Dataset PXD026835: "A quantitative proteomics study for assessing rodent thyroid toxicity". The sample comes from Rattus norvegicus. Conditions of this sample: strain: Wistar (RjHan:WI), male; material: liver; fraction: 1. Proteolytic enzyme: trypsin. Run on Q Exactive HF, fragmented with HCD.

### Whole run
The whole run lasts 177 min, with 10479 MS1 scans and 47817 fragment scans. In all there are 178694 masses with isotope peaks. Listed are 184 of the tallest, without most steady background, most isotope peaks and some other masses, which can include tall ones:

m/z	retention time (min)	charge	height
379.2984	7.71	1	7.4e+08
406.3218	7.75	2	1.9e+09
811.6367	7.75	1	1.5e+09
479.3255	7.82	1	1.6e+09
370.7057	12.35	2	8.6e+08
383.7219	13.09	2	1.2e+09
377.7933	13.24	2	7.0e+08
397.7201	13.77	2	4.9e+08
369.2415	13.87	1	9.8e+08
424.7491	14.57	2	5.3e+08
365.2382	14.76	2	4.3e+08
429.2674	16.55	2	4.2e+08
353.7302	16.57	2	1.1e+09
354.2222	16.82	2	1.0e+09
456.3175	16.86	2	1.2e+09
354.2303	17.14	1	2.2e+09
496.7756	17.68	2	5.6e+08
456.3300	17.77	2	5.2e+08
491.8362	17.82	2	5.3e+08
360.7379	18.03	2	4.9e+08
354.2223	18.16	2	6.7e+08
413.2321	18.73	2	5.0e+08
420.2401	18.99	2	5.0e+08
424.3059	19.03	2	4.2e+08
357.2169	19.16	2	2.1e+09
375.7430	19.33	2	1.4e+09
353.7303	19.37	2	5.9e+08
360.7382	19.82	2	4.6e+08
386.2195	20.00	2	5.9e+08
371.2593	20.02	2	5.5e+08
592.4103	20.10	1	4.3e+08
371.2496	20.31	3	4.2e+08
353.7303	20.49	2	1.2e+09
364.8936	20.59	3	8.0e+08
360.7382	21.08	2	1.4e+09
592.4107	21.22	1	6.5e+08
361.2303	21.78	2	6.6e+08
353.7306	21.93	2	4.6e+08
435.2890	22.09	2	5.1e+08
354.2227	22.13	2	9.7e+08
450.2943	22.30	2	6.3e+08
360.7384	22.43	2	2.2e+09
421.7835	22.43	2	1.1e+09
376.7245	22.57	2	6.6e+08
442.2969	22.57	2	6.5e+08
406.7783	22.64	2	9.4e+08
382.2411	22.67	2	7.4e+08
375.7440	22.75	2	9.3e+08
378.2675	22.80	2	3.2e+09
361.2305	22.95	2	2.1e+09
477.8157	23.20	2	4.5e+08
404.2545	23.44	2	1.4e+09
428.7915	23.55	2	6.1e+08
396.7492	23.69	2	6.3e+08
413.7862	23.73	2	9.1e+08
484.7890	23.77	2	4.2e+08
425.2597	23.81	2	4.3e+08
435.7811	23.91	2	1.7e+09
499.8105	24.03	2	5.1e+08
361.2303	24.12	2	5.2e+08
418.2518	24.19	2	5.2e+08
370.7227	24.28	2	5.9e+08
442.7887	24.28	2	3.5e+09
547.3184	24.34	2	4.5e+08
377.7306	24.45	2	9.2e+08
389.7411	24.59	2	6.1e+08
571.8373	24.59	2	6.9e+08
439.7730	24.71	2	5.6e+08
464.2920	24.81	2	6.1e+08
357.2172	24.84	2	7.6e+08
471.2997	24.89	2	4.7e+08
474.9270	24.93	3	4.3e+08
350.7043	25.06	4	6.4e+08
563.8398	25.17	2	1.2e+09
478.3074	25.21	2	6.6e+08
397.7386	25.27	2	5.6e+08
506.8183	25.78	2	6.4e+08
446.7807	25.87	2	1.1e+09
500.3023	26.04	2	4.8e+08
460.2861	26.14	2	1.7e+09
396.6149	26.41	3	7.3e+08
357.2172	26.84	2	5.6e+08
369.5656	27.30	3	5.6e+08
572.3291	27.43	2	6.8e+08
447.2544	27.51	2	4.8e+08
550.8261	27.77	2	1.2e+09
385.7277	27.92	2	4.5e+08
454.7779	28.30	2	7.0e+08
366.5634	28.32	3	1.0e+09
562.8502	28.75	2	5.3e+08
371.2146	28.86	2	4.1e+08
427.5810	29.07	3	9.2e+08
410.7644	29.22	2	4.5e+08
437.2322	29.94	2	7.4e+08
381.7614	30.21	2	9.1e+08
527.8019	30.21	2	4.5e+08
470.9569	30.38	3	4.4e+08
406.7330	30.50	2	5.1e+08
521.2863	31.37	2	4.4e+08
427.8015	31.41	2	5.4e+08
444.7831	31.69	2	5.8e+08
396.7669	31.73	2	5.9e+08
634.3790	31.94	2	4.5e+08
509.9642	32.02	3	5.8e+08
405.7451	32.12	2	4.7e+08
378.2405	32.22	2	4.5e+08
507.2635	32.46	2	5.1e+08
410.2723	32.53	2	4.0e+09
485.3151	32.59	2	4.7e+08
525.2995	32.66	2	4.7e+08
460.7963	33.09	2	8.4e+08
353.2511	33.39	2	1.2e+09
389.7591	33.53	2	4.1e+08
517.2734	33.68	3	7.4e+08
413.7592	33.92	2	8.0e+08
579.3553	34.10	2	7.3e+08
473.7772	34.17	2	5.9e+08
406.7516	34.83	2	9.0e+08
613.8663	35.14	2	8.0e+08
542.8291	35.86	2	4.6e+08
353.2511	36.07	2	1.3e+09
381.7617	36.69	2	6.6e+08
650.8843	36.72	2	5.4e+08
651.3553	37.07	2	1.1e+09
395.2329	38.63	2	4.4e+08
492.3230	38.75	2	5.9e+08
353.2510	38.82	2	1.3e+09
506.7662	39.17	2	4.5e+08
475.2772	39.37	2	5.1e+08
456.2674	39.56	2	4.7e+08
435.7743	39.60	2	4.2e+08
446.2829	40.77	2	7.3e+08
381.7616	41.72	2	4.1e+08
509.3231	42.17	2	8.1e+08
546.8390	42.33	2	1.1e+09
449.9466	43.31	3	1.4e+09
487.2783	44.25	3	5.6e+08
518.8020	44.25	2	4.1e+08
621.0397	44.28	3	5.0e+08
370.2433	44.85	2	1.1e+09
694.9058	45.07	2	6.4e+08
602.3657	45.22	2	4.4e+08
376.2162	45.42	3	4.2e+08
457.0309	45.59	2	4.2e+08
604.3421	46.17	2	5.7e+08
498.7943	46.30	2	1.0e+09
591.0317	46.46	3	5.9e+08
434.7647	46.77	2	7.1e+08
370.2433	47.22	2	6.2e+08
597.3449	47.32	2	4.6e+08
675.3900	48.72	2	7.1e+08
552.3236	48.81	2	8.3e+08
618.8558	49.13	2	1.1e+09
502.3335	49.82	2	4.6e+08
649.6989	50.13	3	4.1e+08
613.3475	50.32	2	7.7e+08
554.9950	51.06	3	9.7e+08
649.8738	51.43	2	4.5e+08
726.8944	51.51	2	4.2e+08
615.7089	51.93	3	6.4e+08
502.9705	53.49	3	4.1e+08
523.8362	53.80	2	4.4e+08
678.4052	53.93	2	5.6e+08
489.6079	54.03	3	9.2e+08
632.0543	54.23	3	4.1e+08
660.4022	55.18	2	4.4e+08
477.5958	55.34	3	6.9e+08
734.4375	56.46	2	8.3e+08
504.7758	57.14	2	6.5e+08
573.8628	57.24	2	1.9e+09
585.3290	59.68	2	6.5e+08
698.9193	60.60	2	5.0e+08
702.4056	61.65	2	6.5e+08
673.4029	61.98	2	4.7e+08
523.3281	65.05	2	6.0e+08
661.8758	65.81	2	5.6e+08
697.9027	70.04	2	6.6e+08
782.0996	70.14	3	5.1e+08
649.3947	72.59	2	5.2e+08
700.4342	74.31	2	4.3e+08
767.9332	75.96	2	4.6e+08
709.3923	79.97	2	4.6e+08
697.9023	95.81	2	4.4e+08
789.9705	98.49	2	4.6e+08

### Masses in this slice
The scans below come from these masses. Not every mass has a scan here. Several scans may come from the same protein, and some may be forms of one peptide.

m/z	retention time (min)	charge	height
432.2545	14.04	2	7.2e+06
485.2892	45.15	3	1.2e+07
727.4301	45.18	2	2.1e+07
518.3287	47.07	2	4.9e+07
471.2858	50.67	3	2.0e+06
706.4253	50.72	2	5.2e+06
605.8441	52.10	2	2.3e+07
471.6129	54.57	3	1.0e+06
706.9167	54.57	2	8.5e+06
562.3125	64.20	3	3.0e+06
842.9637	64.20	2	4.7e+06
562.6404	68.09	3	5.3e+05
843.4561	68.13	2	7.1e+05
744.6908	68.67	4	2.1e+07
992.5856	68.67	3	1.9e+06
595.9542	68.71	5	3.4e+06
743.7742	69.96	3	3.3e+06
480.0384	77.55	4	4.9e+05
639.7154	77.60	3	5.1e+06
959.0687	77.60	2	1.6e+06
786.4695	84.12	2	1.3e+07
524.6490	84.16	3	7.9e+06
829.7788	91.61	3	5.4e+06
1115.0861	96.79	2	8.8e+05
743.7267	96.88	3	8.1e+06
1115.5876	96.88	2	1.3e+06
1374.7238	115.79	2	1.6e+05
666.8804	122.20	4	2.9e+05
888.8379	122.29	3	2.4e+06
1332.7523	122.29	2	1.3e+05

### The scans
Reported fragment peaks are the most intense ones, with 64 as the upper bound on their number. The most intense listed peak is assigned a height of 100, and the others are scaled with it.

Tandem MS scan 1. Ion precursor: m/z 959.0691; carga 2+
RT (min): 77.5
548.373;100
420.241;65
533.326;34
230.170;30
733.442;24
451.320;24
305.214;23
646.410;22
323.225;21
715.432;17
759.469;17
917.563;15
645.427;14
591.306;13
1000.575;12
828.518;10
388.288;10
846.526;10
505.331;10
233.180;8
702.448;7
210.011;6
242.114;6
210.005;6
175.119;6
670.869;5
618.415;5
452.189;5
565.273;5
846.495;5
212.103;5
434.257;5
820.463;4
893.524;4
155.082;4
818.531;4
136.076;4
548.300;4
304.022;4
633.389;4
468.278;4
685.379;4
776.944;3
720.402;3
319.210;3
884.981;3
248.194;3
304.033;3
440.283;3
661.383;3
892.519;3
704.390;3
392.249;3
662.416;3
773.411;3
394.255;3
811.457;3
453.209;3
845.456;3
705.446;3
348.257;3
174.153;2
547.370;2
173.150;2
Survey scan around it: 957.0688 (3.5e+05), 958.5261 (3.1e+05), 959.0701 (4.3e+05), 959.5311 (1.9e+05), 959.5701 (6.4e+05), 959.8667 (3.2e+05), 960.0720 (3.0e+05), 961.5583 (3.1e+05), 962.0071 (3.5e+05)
Sequence: (tmtpro)-DIISLAPGSPNPK(tmtpro) - 99%
Protein: Kynurenine/alpha-aminoadipate aminotransferase, mitochondrial (Aadat, Q64602)
Identified fragments: int. PG (155.082); int. PN (212.103); int. PGS (242.114); tag ion (305.214); a1+ (392.249); b1+ (420.241); y1+ (451.320); int. PGSPN (453.209); a2+ (505.331); b2+ (533.326); y2+ (548.373); a3+ (618.415); b3+ (646.410); y3+ (662.416); a4+ (705.446); b4-H2O+ (715.432); b4+ (733.442); y4+ (759.469); a5+ (818.531); b5-H2O+ (828.518); y5+ (846.495); b5+ (846.526); b6+ (917.563); y7+ (1000.575)

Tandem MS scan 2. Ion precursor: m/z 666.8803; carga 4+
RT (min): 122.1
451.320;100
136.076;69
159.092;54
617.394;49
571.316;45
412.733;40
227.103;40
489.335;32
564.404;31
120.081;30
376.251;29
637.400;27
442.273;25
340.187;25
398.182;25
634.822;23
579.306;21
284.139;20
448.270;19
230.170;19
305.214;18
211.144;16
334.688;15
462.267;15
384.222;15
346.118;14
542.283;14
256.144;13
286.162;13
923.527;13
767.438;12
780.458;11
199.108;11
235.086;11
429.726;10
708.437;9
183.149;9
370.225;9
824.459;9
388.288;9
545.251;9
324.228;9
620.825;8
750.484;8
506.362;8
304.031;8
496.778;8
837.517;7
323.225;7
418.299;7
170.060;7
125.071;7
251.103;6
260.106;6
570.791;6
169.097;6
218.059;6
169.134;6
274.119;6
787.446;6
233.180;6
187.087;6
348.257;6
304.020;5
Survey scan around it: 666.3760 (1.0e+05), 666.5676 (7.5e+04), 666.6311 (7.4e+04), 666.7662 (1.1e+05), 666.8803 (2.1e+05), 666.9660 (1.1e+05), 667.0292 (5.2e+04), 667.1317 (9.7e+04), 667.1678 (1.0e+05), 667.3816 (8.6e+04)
Sequence: (tmtpro)-ALQYSSSYGIPELLSWLK(tmtpro) with an M+1 precursor - 90%
Protein: Kynurenine/alpha-aminoadipate aminotransferase, mitochondrial (Aadat, Q64602)
Identified fragments: Y immonium (136.076); W immonium (159.092); tag ion (305.214); int. IPE (340.187); a1+ (348.257); b1+ (376.251); y1+ (451.320); b2+ (489.335); y2+ (564.404); b3+ (617.394); y3+ (750.484); b4+ (780.458); y4+ (837.517)

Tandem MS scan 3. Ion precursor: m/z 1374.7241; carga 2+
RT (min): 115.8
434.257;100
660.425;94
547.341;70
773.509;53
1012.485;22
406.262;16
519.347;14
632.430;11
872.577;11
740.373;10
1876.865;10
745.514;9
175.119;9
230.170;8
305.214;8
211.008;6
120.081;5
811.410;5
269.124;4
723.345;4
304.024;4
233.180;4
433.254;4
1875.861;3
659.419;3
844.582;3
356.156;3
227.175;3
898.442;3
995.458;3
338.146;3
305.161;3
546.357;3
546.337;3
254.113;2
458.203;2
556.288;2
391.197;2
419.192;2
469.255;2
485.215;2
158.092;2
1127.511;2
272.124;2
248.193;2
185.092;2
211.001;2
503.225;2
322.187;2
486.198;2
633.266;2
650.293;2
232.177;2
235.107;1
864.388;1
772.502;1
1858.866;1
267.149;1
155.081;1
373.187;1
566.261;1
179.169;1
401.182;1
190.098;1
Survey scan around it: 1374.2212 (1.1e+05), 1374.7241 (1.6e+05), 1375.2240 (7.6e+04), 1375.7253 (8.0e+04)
Sequence: (tmtpro)-EILLVPGNSFFVDNSAPSSFFR with an M+1 precursor - 99%
Protein: Kynurenine/alpha-aminoadipate aminotransferase, mitochondrial (Aadat, Q64602)
Identified fragments: F immonium (120.081); int. PG (155.081); y1-NH3+ (158.092); y1+ (175.119); int. PS (185.092); int. IL (227.175); int. SF (235.107); int. PSS-H2O (254.113); int. PGN (269.124); int. PSS (272.124); y2-NH3+ (305.161); tag ion (305.214); y2+ (322.187); int. PGNS (356.156); a1+ (406.262); int. PSSF (419.192); b1+ (434.257); y3+ (469.255); int. PGNSF (503.225); a2+ (519.347); b2+ (547.341); y4+ (556.288); int. PSSFF (566.261); a3+ (632.430); int. PGNSFF (650.293); b3+ (660.425); y6-NH3+ (723.345); y6+ (740.373); a4+ (745.514); b4+ (773.509); y7+ (811.410); a5+ (844.582); b5+ (872.577); y8+ (898.442); y9-NH3+ (995.458); y9+ (1012.485); y10+ (1127.511); y17+ (1875.861); y17+ isotope (1876.865)

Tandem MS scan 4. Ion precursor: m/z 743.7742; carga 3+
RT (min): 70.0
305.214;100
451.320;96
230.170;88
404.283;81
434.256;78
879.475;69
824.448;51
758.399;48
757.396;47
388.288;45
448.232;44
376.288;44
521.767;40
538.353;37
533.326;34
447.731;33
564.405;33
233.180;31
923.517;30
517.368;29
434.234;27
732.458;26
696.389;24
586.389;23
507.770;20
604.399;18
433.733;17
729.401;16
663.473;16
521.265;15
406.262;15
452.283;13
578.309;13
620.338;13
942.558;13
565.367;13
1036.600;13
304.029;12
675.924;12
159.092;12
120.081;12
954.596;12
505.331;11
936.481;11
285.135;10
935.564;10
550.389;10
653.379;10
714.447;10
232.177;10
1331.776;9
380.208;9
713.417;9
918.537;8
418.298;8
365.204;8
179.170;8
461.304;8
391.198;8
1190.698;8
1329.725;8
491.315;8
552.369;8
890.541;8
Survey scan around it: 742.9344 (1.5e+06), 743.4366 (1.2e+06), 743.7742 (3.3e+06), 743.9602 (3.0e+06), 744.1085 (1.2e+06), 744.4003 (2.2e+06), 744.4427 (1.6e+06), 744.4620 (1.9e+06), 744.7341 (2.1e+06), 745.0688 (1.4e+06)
Sequence: (tmtpro)-VLSQWK(tmtpro)PEDSK(tmtpro) - 99%
Protein: Kynurenine/alpha-aminoadipate aminotransferase, mitochondrial (Aadat, Q64602)
Identified fragments: W immonium (159.092); tag ion (305.214); a1+ (376.288); b1+ (404.283); y1+ (451.320); b2+ (517.368); y2+ (538.353); b3-H2O+ (586.389); b3+ (604.399); y3+ (653.379); b6++ (675.924); b4-H2O+ (714.447); b4+ (732.458); y5+ (879.475); a5+ (890.541); b5+ (918.537)

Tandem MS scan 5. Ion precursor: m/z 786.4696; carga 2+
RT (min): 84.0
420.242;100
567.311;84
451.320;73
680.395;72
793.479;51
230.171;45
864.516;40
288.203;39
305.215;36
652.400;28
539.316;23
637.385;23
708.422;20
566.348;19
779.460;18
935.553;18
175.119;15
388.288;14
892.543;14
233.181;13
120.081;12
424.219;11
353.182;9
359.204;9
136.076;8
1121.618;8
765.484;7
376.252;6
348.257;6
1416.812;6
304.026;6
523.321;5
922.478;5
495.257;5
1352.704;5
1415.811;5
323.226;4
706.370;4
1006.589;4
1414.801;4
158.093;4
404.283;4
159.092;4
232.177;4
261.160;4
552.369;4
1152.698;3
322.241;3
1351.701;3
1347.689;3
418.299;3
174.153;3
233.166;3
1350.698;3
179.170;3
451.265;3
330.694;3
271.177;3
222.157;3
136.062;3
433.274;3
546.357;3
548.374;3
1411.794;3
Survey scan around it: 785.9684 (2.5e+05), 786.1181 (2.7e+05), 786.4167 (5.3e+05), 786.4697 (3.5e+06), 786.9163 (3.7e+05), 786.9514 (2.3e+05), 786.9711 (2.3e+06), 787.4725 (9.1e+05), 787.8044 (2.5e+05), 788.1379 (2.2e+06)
Sequence: (tmtpro)-DFILAAADK(tmtpro) - 99%
Protein: Kynurenine/alpha-aminoadipate aminotransferase, mitochondrial (Aadat, Q64602)
Identified fragments: F immonium (120.081); int. FI-CO (233.166); int. FI (261.160); tag ion (305.215); b1+ (420.242); y1+ (451.320); a2+ (539.316); y2+ (566.348); b2+ (567.311); y3+ (637.385); a3+ (652.400); b3+ (680.395); y4+ (708.422); a4+ (765.484); y5+ (779.460); b4+ (793.479); b5+ (864.516); y6+ (892.543); b6+ (935.553); b7+ (1006.589); b8+ (1121.618); y8+ (1152.698)

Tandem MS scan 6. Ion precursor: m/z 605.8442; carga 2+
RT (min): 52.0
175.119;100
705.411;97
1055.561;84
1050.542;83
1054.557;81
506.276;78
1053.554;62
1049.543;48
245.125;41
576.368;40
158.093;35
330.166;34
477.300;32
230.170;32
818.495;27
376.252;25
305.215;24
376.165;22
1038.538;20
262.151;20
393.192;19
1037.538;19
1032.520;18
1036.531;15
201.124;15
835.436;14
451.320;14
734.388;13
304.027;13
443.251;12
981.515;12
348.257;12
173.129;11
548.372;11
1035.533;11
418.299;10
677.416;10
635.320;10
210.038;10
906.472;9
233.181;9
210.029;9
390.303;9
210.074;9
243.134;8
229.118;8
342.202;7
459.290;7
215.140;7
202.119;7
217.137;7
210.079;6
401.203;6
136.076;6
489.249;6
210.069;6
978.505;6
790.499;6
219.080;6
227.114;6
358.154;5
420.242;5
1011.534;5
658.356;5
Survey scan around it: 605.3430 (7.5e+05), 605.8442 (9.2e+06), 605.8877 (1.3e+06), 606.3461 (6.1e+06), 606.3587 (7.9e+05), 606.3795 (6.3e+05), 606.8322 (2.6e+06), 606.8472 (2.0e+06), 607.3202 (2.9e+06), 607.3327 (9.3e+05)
Sequence: (tmtpro)-ATVEIMSR - 99%
Protein: Kynurenine/alpha-aminoadipate aminotransferase, mitochondrial (Aadat, Q64602)
Identified fragments: y1-NH3+ (158.093); int. TV-CO (173.129); y1+ (175.119); int. TV (201.124); int. EI-CO (215.140); int. MS (219.080); int. VE (229.118); int. EI (243.134); y2-NH3+ (245.125); y2+ (262.151); tag ion (305.215); int. TVE (330.166); int. VEI (342.202); a1+ (348.257); y3-NH3+ (376.165); b1+ (376.252); y3+ (393.192); int. TVEI (443.251); b2-H2O+ (459.290); b2+ (477.300); y4-NH3+ (489.249); y4+ (506.276); a3+ (548.372); b3+ (576.368); y5+ (635.320); a4+ (677.416); b4+ (705.411); y6+ (734.388); a5+ (790.499); b5+ (818.495); y7+ (835.436)

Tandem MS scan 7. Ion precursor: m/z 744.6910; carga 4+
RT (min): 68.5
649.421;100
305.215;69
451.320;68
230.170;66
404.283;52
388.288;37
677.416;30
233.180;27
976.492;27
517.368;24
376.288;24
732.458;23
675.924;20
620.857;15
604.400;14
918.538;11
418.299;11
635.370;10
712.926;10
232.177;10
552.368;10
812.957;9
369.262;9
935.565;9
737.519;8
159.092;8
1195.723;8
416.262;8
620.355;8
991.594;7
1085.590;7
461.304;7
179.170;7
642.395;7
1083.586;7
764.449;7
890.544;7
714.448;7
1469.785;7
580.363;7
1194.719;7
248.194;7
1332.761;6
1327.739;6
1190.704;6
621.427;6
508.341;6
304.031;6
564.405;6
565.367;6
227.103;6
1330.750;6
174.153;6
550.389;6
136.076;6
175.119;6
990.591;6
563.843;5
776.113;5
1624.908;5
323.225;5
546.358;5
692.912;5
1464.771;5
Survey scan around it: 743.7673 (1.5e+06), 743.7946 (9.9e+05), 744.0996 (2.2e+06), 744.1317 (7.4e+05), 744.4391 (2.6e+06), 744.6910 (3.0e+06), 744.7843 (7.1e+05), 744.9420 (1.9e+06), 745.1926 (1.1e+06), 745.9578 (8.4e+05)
Sequence: (tmtpro)-VLSQWK(tmtpro)PEDSK(tmtpro)DPTK(tmtpro) with an M+1 precursor - 99%
Protein: Kynurenine/alpha-aminoadipate aminotransferase, mitochondrial (Aadat, Q64602)
Identified fragments: W immonium (159.092); int. PE (227.103); tag ion (305.215); a1+ (376.288); b1+ (404.283); y1+ (451.320); b2+ (517.368); y2+ (552.368); b3+ (604.400); int. DSK(tmtpro) (635.370); y6++ (642.395); y3+ (649.421); b6++ (675.924); b4-H2O+ (714.448); b4+ (732.458); y4+ (764.449); b12+++ (776.113); y9++ (812.957); a5+ (890.544); b5+ (918.538); int. PEDSK(tmtpro)D (976.492); y9+ (1624.908)

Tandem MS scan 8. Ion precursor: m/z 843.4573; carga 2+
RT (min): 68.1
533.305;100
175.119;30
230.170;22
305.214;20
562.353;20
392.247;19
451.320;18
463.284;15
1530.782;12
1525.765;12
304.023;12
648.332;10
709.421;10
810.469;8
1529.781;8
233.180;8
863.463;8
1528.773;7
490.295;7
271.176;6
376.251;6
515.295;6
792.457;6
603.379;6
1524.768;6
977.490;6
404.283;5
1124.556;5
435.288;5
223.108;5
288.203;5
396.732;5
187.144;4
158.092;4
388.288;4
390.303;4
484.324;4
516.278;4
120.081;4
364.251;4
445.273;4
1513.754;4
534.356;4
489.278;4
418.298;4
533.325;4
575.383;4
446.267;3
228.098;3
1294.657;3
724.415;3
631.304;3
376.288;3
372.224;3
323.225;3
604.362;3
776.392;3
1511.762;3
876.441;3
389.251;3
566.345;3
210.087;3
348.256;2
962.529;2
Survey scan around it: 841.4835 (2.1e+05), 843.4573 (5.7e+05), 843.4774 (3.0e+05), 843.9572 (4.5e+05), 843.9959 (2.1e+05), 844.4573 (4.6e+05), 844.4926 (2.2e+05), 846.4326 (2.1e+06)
Sequence: (tmtpro)-SAVFTVEN(deam)GSTIR - 99%
Protein: Kynurenine/alpha-aminoadipate aminotransferase, mitochondrial (Aadat, Q64602)
Identified fragments: F immonium (120.081); y1-NH3+ (158.092); y1+ (175.119); y2-NH3+ (271.176); y2+ (288.203); tag ion (305.214); a1+ (364.251); y3-NH3+ (372.224); y3+ (389.251); b1+ (392.247); a2+ (435.288); b2-H2O+ (445.273); b2+ (463.284); y5-H2O+ (515.295); y5-NH3+ (516.278); y5+ (533.305); a3+ (534.356); b3+ (562.353); y6-NH3+ (631.304); y6+ (648.332); b4+ (709.421); b5-H2O+ (792.457); b5+ (810.469); y8+ (876.441); y9+ (977.490); y10+ (1124.556); y12+ (1294.657)

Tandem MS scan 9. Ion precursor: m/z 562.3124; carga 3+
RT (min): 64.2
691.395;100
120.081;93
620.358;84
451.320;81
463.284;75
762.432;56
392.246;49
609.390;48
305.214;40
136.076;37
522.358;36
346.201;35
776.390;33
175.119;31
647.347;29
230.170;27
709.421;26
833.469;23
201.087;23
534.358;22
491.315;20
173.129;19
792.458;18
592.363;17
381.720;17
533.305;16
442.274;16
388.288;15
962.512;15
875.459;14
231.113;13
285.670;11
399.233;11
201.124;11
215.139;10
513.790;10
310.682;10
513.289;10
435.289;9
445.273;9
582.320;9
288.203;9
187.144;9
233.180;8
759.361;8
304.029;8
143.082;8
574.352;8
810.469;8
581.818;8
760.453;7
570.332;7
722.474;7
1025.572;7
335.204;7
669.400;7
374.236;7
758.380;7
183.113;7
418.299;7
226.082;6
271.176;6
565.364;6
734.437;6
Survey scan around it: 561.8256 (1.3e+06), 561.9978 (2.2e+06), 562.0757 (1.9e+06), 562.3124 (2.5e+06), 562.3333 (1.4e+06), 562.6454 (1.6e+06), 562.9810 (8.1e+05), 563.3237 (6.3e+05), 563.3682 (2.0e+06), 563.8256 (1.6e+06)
Compared with scan 8, the neutral mass is about 0.98 Da lighter. The peaks in common include scan 8's b1+, b2+, b4+, b5+, y1+, y2+ and y5+. Shifted by that mass: that scan's y6+ to 647.347, y8+ to 875.459.
Sequence: (tmtpro)-SAVFTVENGSTIR - 99%
Protein: Kynurenine/alpha-aminoadipate aminotransferase, mitochondrial (Aadat, Q64602)
Identified fragments: F immonium (120.081); y1+ (175.119); y2-NH3+ (271.176); y2+ (288.203); tag ion (305.214); b1+ (392.246); a2+ (435.289); b2-H2O+ (445.273); b2+ (463.284); y5+ (533.305); a3+ (534.358); y6+ (647.347); b4+ (709.421); y7-H2O+ (758.380); y7-NH3+ (759.361); y7+ (776.390); b5-H2O+ (792.458); b5+ (810.469); y8+ (875.459)
Probably co-isolated: (tmtpro)-SVEAAAELSAK(tmtpro) (3+), giving y1+ (451.320); b2+ (491.315); y2+ (522.358); y3+ (609.390); b3+ (620.358); b4+ (691.395); y4+ (722.474); b5+ (762.432); b6+ (833.469); b7+ (962.512)

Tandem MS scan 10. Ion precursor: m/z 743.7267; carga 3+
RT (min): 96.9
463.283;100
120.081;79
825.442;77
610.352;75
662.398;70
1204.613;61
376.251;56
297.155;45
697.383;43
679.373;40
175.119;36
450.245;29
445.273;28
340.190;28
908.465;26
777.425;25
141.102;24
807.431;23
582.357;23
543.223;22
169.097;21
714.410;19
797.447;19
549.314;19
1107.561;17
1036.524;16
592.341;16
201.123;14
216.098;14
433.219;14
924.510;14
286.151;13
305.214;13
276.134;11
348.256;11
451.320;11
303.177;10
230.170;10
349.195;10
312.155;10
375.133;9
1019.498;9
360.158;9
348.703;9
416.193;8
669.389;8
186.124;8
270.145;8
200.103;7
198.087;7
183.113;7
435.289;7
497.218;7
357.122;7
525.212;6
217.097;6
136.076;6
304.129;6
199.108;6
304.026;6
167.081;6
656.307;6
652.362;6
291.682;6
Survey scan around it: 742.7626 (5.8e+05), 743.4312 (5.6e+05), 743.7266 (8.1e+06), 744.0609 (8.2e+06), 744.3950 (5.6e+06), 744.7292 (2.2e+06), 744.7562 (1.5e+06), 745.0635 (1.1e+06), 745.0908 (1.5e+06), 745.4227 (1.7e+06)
Sequence: (tmtpro)-ASFSQVTPAQMDLVFQR - 99%
Protein: Kynurenine/alpha-aminoadipate aminotransferase, mitochondrial (Aadat, Q64602)
Identified fragments: F immonium (120.081); int. PA-CO (141.102); int. PA (169.097); y1+ (175.119); int. VT-H2O (183.113); int. SQ-H2O (198.087); int. TP (199.108); int. AQ (200.103); int. VT (201.123); int. SQ (216.098); int. TPA (270.145); int. FQ (276.134); y2-NH3+ (286.151); int. PAQ (297.155); y2+ (303.177); tag ion (305.214); a1+ (348.256); int. MDL (360.158); int. QMD (375.133); b1+ (376.251); y3-NH3+ (433.219); a2+ (435.289); b2-H2O+ (445.273); y3+ (450.245); b2+ (463.283); int. PAQMD (543.223); y4+ (549.314); a3+ (582.357); b3-H2O+ (592.341); b3+ (610.352); int. PAQMDL (656.307); y5+ (662.398); a4+ (669.389); b4-H2O+ (679.373); b4+ (697.383); y6+ (777.425); a5+ (797.447); b5-H2O+ (807.431); b5+ (825.442); y7+ (908.465); b6+ (924.510); y8-NH3+ (1019.498); y8+ (1036.524); y9+ (1107.561); y10+ (1204.613)

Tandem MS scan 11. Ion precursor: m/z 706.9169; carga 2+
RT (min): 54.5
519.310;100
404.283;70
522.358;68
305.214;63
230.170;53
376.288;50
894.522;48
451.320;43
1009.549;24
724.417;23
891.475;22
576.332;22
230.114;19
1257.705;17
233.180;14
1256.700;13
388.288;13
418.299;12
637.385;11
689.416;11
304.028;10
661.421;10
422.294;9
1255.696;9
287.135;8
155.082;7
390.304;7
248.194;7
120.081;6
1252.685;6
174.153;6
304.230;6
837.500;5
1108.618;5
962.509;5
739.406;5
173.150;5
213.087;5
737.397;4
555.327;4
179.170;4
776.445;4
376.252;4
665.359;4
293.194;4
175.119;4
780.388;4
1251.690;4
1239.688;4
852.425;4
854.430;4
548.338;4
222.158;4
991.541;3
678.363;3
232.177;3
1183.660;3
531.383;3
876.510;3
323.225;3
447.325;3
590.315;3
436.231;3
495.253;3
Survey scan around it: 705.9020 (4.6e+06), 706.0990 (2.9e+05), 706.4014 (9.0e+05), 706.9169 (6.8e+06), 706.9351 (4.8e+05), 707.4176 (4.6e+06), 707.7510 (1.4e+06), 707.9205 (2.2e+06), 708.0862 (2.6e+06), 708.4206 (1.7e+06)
Sequence: (tmtpro)-VN(deam)GISDAK(tmtpro) - 99%
Protein: Kynurenine/alpha-aminoadipate aminotransferase, mitochondrial (Aadat, Q64602)
Identified fragments: tag ion (305.214); a1+ (376.288); b1+ (404.283); y1+ (451.320); b2+ (519.310); y2+ (522.358); a3+ (548.338); b3+ (576.332); y3+ (637.385); a4+ (661.421); b4+ (689.416); y4+ (724.417); b5+ (776.445); y5+ (837.500); y6-H2O+ (876.510); b6+ (891.475); y6+ (894.522); b7+ (962.509); y7-H2O+ (991.541); y7+ (1009.549)

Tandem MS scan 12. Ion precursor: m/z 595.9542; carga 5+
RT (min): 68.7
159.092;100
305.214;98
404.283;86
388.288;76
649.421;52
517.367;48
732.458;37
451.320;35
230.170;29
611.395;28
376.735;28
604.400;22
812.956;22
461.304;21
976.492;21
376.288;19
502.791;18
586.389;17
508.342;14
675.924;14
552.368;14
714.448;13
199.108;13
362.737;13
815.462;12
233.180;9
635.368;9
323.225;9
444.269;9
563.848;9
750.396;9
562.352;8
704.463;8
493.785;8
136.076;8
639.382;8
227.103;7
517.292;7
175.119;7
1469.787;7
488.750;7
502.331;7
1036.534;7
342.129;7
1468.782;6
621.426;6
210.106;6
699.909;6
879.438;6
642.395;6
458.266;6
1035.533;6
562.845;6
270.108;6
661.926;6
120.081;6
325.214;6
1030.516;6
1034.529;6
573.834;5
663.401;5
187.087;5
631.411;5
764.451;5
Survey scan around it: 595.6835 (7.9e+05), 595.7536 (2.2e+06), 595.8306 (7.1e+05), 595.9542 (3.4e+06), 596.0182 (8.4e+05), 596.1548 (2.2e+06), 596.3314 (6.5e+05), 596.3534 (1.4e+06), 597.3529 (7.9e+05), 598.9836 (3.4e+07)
Sequence: (tmtpro)-VLSQWK(tmtpro)PEDSK(tmtpro)DPTK(tmtpro) with an M+1 precursor - 99%
Protein: Kynurenine/alpha-aminoadipate aminotransferase, mitochondrial (Aadat, Q64602)
Identified fragments: W immonium (159.092); int. PT (199.108); int. PE (227.103); tag ion (305.214); y3++ (325.214); int. PED (342.129); a1+ (376.288); b1+ (404.283); y1+ (451.320); b2+ (517.367); y2+ (552.368); b3-H2O+ (586.389); b3+ (604.400); y3-H2O+ (631.411); int. DSK(tmtpro) (635.368); y6++ (642.395); y3+ (649.421); b6++ (675.924); y7++ (699.909); a4+ (704.463); b4-H2O+ (714.448); b4+ (732.458); int. DSK(tmtpro)D (750.396); y4+ (764.451); y9++ (812.956); int. PEDSK(tmtpro)D (976.492)

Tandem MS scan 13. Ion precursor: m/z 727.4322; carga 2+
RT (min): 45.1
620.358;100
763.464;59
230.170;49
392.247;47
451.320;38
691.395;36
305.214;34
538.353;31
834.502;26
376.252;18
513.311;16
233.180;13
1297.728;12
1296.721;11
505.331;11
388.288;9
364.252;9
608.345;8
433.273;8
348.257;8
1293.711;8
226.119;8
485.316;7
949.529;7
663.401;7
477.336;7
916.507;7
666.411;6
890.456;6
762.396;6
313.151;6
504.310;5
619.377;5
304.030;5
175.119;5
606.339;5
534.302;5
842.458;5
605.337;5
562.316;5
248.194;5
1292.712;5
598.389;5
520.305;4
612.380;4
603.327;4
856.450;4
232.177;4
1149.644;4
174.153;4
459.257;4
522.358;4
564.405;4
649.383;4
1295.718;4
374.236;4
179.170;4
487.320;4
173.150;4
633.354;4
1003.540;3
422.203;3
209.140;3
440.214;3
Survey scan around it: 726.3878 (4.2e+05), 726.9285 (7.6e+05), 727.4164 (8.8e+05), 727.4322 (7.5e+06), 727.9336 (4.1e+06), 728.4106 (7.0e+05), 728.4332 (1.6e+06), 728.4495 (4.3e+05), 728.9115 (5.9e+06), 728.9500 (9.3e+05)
Sequence: (tmtpro)-QEAEQLK(tmtpro) - 85%; something unlisted - 15%
Protein: Guanine nucleotide-binding protein G(I)/G(S)/G(T) subunit beta-1 (Gnb1, P54311) (or a close relative)
Identified fragments: tag ion (305.214); b1+ (433.273); y1+ (451.320); b2+ (562.316); y2+ (564.405); b3+ (633.354); b4+ (762.396); b5+ (890.456); b6+ (1003.540)

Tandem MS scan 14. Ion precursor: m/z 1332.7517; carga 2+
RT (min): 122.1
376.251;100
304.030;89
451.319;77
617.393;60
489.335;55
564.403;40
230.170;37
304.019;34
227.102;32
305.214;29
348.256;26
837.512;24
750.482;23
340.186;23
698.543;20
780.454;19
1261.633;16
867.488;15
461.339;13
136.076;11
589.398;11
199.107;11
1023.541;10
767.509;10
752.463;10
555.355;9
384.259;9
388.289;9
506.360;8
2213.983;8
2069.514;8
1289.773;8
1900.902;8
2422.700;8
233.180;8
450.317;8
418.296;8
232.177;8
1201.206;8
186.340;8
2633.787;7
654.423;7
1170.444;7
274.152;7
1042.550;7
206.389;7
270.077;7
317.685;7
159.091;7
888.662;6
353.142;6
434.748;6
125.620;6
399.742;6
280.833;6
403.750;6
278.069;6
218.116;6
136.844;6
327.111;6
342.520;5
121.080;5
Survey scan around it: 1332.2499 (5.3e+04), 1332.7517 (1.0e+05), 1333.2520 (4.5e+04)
Sequence: (tmtpro)-ALQYSSSYGIPELLSWLK(tmtpro) with an M+1 precursor - 99%
Protein: Kynurenine/alpha-aminoadipate aminotransferase, mitochondrial (Aadat, Q64602)
Identified fragments: Y immonium (136.076); W immonium (159.091); int. PE-CO (199.107); int. PE (227.102); tag ion (305.214); int. IPE (340.186); a1+ (348.256); b1+ (376.251); y1+ (451.319); a2+ (461.339); b2+ (489.335); y2+ (564.403); a3+ (589.398); b3+ (617.393); y3+ (750.482); a4+ (752.463); b4+ (780.454); y4+ (837.512); b5+ (867.488); b7-H2O+ (1023.541); b9+ (1261.633); y8+ (1289.773)

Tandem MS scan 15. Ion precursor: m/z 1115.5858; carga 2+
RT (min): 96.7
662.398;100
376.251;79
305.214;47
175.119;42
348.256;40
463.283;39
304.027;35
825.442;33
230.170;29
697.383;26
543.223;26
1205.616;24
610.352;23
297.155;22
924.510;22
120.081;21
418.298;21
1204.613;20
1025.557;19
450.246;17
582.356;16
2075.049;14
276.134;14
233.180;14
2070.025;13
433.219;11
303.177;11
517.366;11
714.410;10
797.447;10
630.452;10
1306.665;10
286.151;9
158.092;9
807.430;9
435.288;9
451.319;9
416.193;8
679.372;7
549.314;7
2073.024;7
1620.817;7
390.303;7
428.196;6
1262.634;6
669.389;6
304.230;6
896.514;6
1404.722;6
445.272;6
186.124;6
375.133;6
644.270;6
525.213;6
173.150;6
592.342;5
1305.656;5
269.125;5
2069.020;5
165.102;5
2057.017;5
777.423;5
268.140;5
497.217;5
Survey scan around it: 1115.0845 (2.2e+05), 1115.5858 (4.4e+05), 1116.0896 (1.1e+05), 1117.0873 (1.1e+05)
Sequence: (tmtpro)-ASFSQVTPAQMDLVFQR with an M+1 precursor - 99%
Protein: Kynurenine/alpha-aminoadipate aminotransferase, mitochondrial (Aadat, Q64602)
Identified fragments: F immonium (120.081); y1-NH3+ (158.092); y1+ (175.119); int. FQ (276.134); y2-NH3+ (286.151); int. PAQ (297.155); y2+ (303.177); tag ion (305.214); a1+ (348.256); int. QMD (375.133); b1+ (376.251); int. PAQM (428.196); y3-NH3+ (433.219); a2+ (435.288); b2-H2O+ (445.272); y3+ (450.246); b2+ (463.283); int. PAQMD (543.223); y4+ (549.314); a3+ (582.356); b3-H2O+ (592.342); b3+ (610.352); y5+ (662.398); a4+ (669.389); b4-H2O+ (679.372); b4+ (697.383); y6+ (777.423); a5+ (797.447); b5-H2O+ (807.430); b5+ (825.442); a6+ (896.514); b6+ (924.510); b7+ (1025.557); y10+ (1204.613); y10+ isotope (1205.616); y11+ (1305.656); y11+ isotope (1306.665); y12+ (1404.722)

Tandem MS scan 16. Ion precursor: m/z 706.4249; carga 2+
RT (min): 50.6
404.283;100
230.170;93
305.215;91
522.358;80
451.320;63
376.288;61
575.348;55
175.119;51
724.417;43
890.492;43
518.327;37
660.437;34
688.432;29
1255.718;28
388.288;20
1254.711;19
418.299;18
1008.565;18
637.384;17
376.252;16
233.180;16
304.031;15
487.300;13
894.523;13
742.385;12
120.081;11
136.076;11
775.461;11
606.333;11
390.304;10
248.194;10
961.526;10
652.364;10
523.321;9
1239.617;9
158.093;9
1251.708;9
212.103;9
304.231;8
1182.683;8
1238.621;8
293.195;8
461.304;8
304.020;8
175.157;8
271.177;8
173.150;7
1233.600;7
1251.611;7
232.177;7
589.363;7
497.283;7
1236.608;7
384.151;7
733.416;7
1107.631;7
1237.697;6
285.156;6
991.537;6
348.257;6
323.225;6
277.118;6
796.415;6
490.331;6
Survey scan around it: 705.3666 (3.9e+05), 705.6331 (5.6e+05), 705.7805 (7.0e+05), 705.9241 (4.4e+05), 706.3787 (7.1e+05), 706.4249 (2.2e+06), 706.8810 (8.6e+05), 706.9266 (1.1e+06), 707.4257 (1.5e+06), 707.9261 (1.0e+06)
Relative to scan 11, this peptide measures about 0.98 Da lighter. The peaks in common include that scan's b1+, y1+, y2+, y3+, y4+ and y6+. Moved by the same mass: scan 11's b2+ to 518.327, b3+ to 575.348, b4+ to 688.432, b5+ to 775.461, b6+ to 890.492.
Sequence: (tmtpro)-VNGISDAK(tmtpro) - 99%
Protein: Kynurenine/alpha-aminoadipate aminotransferase, mitochondrial (Aadat, Q64602)
Identified fragments: int. NGI (285.156); tag ion (305.215); a1+ (376.288); b1+ (404.283); y1+ (451.320); a2+ (490.331); b2+ (518.327); y2+ (522.358); b3+ (575.348); y3+ (637.384); a4+ (660.437); b4+ (688.432); y4+ (724.417); b5+ (775.461); b6+ (890.492); y6+ (894.523); b7+ (961.526); y7-NH3+ (991.537); y7+ (1008.565)

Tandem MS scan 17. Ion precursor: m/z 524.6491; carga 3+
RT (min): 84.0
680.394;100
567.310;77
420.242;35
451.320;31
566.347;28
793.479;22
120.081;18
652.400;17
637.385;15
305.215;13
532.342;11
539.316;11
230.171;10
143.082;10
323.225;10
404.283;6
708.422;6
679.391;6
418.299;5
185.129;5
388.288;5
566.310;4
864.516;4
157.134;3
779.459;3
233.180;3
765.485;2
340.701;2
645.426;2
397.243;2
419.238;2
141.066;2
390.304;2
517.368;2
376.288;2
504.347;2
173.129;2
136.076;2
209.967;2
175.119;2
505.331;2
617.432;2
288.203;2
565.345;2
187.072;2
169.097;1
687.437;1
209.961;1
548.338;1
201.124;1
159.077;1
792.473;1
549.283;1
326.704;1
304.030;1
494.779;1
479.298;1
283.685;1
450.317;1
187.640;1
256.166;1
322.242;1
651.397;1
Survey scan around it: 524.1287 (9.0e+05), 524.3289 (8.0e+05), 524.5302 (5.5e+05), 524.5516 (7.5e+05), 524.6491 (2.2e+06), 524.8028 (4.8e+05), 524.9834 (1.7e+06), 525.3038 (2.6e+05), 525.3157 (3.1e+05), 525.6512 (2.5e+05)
The same neutral mass as scan 5, at another charge and at about the same time. Shared peaks include that scan's b3+, b4+, b5+, y1+, y2+, y3+, y4+ and y5+.
Sequence: (tmtpro)-DFILAAADK(tmtpro) - 99%
Protein: Kynurenine/alpha-aminoadipate aminotransferase, mitochondrial (Aadat, Q64602)
Identified fragments: F immonium (120.081); int. AA (143.082); int. LA-CO (157.134); int. AD-CO (159.077); int. LA (185.129); int. AD (187.072); int. LAA (256.166); tag ion (305.215); b1+ (420.242); y1+ (451.320); a2+ (539.316); y2-H2O+ (548.338); y2+ (566.347); b2+ (567.310); y3+ (637.385); a3+ (652.400); b3+ (680.394); y4+ (708.422); a4+ (765.485); y5+ (779.459); b4+ (793.479); b5+ (864.516)

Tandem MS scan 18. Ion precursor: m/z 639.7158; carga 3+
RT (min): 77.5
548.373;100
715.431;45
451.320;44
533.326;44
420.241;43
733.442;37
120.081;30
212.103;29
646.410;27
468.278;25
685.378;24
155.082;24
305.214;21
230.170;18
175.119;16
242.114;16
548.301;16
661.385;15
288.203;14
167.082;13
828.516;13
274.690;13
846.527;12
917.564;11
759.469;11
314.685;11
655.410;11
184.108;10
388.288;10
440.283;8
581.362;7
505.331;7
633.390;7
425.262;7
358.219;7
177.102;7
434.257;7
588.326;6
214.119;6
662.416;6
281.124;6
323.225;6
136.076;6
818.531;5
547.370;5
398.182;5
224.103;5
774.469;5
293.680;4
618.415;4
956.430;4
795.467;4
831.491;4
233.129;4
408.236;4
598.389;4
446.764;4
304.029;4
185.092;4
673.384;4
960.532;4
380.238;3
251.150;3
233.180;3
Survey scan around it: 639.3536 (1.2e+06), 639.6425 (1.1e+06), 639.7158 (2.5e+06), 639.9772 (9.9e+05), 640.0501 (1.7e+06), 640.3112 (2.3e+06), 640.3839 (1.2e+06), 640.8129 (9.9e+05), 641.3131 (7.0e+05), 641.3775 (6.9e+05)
Same neutral mass as scan 1, in a different charge state and at about the same time. Shared peaks include scan 1's b3+, b4+, b5+, b6+, y1+, y2+, y3+ and y4+.
Sequence: (tmtpro)-DIISLAPGSPNPK(tmtpro) - 99%
Protein: Kynurenine/alpha-aminoadipate aminotransferase, mitochondrial (Aadat, Q64602)
Identified fragments: int. PG (155.082); int. SP-H2O (167.082); int. PN-CO (184.108); int. SP (185.092); int. PN (212.103); int. PGS-H2O (224.103); int. PGS (242.114); y2++ (274.690); tag ion (305.214); y4++ (380.238); b1+ (420.241); y1+ (451.320); a2+ (505.331); b2+ (533.326); y2+ (548.373); a3+ (618.415); b3+ (646.410); y3+ (662.416); b4-H2O+ (715.431); b4+ (733.442); y4+ (759.469); a5+ (818.531); b5-H2O+ (828.516); b5+ (846.527); b6+ (917.564)

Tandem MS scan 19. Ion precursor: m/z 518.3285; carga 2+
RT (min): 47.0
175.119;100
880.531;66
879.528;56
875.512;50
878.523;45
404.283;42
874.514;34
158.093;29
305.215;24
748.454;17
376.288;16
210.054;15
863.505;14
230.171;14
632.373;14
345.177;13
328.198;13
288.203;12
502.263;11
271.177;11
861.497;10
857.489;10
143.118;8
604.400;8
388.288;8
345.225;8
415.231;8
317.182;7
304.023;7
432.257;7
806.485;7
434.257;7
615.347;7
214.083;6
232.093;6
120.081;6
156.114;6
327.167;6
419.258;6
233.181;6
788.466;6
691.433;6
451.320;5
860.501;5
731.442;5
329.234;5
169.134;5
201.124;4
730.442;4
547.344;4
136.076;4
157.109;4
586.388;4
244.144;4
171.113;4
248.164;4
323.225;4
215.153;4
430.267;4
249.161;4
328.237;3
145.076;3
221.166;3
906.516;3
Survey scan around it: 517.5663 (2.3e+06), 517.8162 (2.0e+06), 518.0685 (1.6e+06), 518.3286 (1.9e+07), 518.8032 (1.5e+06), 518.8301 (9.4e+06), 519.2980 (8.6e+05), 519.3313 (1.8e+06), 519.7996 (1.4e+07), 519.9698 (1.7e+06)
Sequence: (tmtpro)-VISSGLR - 98%
Protein: Kynurenine/alpha-aminoadipate aminotransferase, mitochondrial (Aadat, Q64602)
Identified fragments: y1-H2O+ (157.109); y1-NH3+ (158.093); y1+ (175.119); int. SSG-H2O (214.083); int. SSG (232.093); y2-NH3+ (271.177); y2+ (288.203); tag ion (305.215); y3-NH3+ (328.198); int. ISSG (345.177); y3+ (345.225); a1+ (376.288); b1+ (404.283); y4-NH3+ (415.231); y4+ (432.257); y5-NH3+ (502.263); b3-H2O+ (586.388); b3+ (604.400); y6-NH3+ (615.347); y6+ (632.373); b4+ (691.433); b5-H2O+ (730.442); b5+ (748.454)

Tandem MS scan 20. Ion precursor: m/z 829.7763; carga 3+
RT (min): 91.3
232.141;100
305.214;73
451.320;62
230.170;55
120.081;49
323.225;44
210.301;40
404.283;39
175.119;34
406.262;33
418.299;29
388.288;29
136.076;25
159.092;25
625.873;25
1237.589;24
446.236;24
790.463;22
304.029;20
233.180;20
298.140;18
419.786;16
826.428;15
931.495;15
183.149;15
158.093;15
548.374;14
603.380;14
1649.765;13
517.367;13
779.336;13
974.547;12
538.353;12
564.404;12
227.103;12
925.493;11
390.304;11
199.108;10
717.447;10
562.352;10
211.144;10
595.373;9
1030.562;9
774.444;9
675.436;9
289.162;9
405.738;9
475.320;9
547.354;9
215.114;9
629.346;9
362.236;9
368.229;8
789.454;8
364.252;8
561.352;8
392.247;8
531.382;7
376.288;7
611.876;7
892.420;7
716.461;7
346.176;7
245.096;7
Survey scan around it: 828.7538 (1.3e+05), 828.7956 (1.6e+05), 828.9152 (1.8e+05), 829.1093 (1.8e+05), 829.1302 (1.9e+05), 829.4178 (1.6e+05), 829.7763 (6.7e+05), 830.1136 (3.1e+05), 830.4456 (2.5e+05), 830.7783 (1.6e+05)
Sequence: (tmtpro)-TK(tmtpro)PWEPTFLSMDVDGR - 99%
Protein: Kynurenine/alpha-aminoadipate aminotransferase, mitochondrial (Aadat, Q64602)
Identified fragments: F immonium (120.081); y1-NH3+ (158.093); W immonium (159.092); y1+ (175.119); y2-NH3+ (215.114); y2+ (232.141); tag ion (305.214); int. PTF (346.176); b1+ (406.262); b2++ (419.786); y4+ (446.236); b4++ (561.352); b5++ (625.873); y7+ (779.336); b8-H2O++ (789.454); y8+ (892.420); y11+ (1237.589); y14+ (1649.765)

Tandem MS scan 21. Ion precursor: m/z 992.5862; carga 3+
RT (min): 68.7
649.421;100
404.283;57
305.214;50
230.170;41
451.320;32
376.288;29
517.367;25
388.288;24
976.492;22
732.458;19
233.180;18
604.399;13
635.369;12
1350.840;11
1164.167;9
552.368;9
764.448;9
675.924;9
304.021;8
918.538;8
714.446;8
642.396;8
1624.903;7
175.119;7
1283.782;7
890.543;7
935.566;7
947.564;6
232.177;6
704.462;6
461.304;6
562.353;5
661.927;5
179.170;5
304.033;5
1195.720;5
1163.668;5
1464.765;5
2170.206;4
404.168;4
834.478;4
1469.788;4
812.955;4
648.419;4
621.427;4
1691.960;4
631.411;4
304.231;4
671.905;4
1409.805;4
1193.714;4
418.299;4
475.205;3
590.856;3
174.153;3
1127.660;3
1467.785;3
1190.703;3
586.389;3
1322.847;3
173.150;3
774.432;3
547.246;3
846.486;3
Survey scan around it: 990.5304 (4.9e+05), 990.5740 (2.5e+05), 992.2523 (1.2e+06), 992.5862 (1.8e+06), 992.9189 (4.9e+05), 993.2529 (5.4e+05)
Sequence: (tmtpro)-VLSQWK(tmtpro)PEDSK(tmtpro)DPTK(tmtpro) with an M+1 precursor - 99%
Protein: Kynurenine/alpha-aminoadipate aminotransferase, mitochondrial (Aadat, Q64602)
Identified fragments: tag ion (305.214); a1+ (376.288); b1+ (404.283); y1+ (451.320); b2+ (517.367); y2+ (552.368); b3-H2O+ (586.389); b3+ (604.399); y3-H2O+ (631.411); int. DSK(tmtpro) (635.369); y6++ (642.396); y3+ (649.421); b6++ (675.924); a4+ (704.462); b4-H2O+ (714.446); b4+ (732.458); y4+ (764.448); int. K(tmtpro)PED (774.432); y9++ (812.955); int. SQWK(tmtpro) (834.478); b9++ (846.486); a5+ (890.543); b5+ (918.538); int. PEDSK(tmtpro)D (976.492); b12++ (1163.668); b12++ isotope (1164.167); y6+ (1283.782); a6+ (1322.847); b6+ (1350.840); y9+ (1624.903); b9+ (1691.960)

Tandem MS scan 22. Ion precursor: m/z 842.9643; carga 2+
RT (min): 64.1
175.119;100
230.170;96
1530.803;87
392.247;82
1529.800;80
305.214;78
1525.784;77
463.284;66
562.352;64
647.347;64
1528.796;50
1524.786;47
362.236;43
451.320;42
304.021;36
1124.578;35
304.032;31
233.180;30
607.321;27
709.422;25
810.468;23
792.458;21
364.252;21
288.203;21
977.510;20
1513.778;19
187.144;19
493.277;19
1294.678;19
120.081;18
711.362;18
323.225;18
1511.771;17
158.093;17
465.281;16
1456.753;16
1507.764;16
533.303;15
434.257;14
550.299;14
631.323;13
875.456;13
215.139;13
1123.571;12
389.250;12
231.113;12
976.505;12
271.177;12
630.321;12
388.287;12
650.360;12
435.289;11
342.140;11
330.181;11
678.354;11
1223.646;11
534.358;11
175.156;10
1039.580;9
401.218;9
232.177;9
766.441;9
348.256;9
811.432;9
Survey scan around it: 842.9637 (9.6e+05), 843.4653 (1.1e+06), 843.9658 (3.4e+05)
The same neutral mass as scan 9, in a different charge state and at about the same time. Recurring here: scan 9's b2+, b4+, b5+, y1+, y2+, y5+, y6+ and y8+.
Sequence: (tmtpro)-SAVFTVENGSTIR - 99%
Protein: Kynurenine/alpha-aminoadipate aminotransferase, mitochondrial (Aadat, Q64602)
Identified fragments: F immonium (120.081); y1-NH3+ (158.093); y1+ (175.119); y2-NH3+ (271.177); y2+ (288.203); tag ion (305.214); a1+ (364.252); y3+ (389.250); b1+ (392.247); a2+ (435.289); b2+ (463.284); y5+ (533.303); a3+ (534.358); b3+ (562.352); y6-NH3+ (630.321); y6+ (647.347); b4+ (709.422); b5-H2O+ (792.458); b5+ (810.468); y8+ (875.456); y9+ (976.505); y10+ (1123.571)

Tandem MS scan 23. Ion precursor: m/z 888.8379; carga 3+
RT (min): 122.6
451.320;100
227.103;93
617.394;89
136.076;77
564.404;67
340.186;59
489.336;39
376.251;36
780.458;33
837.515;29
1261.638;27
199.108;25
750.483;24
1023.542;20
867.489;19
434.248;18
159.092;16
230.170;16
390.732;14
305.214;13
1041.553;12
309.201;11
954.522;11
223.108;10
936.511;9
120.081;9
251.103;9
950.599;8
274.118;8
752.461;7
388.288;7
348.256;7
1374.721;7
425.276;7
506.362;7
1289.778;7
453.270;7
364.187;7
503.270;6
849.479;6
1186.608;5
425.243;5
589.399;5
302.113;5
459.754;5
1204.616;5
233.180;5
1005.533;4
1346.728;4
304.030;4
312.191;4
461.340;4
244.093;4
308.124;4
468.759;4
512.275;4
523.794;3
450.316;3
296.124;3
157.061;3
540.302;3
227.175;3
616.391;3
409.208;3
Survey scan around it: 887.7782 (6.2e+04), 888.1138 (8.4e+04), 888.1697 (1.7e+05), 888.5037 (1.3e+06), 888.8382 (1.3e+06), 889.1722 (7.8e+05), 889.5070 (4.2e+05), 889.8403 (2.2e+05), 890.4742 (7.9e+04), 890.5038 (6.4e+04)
Sequence: (tmtpro)-ALQYSSSYGIPELLSWLK(tmtpro) with an M+1 precursor - 99%
Protein: Kynurenine/alpha-aminoadipate aminotransferase, mitochondrial (Aadat, Q64602)
Identified fragments: Y immonium (136.076); W immonium (159.092); int. PE-CO (199.108); int. YS-CO (223.108); int. PE (227.103); int. LL (227.175); int. YS (251.103); int. SW (274.118); tag ion (305.214); int. SYG (308.124); int. IPE (340.186); a1+ (348.256); b1+ (376.251); y1+ (451.320); int. IPEL (453.270); a2+ (461.340); b2+ (489.336); int. PELLS (540.302); y2+ (564.404); a3+ (589.399); b3+ (617.394); y3+ (750.483); a4+ (752.461); b4+ (780.458); y4+ (837.515); b5-H2O+ (849.479); b5+ (867.489); b6-H2O+ (936.511); y5+ (950.599); b6+ (954.522); b7-H2O+ (1023.542); b7+ (1041.553); b8-H2O+ (1186.608); b8+ (1204.616); b9+ (1261.638); y8+ (1289.778); a10+ (1346.728); b10+ (1374.721)

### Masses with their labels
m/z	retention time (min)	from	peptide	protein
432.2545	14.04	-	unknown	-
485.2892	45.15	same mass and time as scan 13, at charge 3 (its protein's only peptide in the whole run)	(tmtpro)-QEAEQLK(tmtpro)	Gnb1 (or a close relative) (rests on one peptide)
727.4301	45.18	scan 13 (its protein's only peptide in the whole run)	(tmtpro)-QEAEQLK(tmtpro)	Gnb1 (or a close relative) (rests on one peptide)
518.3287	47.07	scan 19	(tmtpro)-VISSGLR	Aadat
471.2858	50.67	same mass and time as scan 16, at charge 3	(tmtpro)-VNGISDAK(tmtpro)	Aadat
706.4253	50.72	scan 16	(tmtpro)-VNGISDAK(tmtpro)	Aadat
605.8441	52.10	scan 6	(tmtpro)-ATVEIMSR	Aadat
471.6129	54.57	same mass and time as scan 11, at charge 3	(tmtpro)-VN(deam)GISDAK(tmtpro)	Aadat
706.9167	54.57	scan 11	(tmtpro)-VN(deam)GISDAK(tmtpro)	Aadat
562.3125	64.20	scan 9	(tmtpro)-SAVFTVENGSTIR	Aadat
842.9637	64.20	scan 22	(tmtpro)-SAVFTVENGSTIR	Aadat
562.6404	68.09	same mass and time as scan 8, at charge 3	(tmtpro)-SAVFTVEN(deam)GSTIR	Aadat
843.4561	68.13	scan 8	(tmtpro)-SAVFTVEN(deam)GSTIR	Aadat
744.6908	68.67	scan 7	(tmtpro)-VLSQWK(tmtpro)PEDSK(tmtpro)DPTK(tmtpro) with an M+1 precursor	Aadat
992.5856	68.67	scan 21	(tmtpro)-VLSQWK(tmtpro)PEDSK(tmtpro)DPTK(tmtpro) with an M+1 precursor	Aadat
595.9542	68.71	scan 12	(tmtpro)-VLSQWK(tmtpro)PEDSK(tmtpro)DPTK(tmtpro) with an M+1 precursor	Aadat
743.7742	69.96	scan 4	(tmtpro)-VLSQWK(tmtpro)PEDSK(tmtpro)	Aadat
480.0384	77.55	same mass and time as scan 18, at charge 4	(tmtpro)-DIISLAPGSPNPK(tmtpro)	Aadat
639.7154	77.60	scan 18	(tmtpro)-DIISLAPGSPNPK(tmtpro)	Aadat
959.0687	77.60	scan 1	(tmtpro)-DIISLAPGSPNPK(tmtpro)	Aadat
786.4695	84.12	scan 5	(tmtpro)-DFILAAADK(tmtpro)	Aadat
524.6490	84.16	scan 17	(tmtpro)-DFILAAADK(tmtpro)	Aadat
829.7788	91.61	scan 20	(tmtpro)-TK(tmtpro)PWEPTFLSMDVDGR	Aadat
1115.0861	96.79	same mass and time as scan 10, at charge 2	(tmtpro)-ASFSQVTPAQMDLVFQR	Aadat
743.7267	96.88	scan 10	(tmtpro)-ASFSQVTPAQMDLVFQR	Aadat
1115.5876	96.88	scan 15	(tmtpro)-ASFSQVTPAQMDLVFQR with an M+1 precursor	Aadat
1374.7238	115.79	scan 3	(tmtpro)-EILLVPGNSFFVDNSAPSSFFR with an M+1 precursor	Aadat
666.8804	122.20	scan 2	(tmtpro)-ALQYSSSYGIPELLSWLK(tmtpro) with an M+1 precursor	Aadat
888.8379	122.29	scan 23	(tmtpro)-ALQYSSSYGIPELLSWLK(tmtpro) with an M+1 precursor	Aadat
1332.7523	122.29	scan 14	(tmtpro)-ALQYSSSYGIPELLSWLK(tmtpro) with an M+1 precursor	Aadat

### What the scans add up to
- Scans 1, 2, 3, 4, 5, 6, 7, 8, 9, 10, 11, 12, 14, 15, 16, 17, 18, 19, 20, 21, 22 and 23: 12 peptides of Kynurenine/alpha-aminoadipate aminotransferase, mitochondrial (Aadat, Q64602). These scans cover residues 21-28, 32-44, 50-62, 71-88, 174-188, 239-254, 264-270, 331-339, 360-367 and 378-416 of its 425 residues.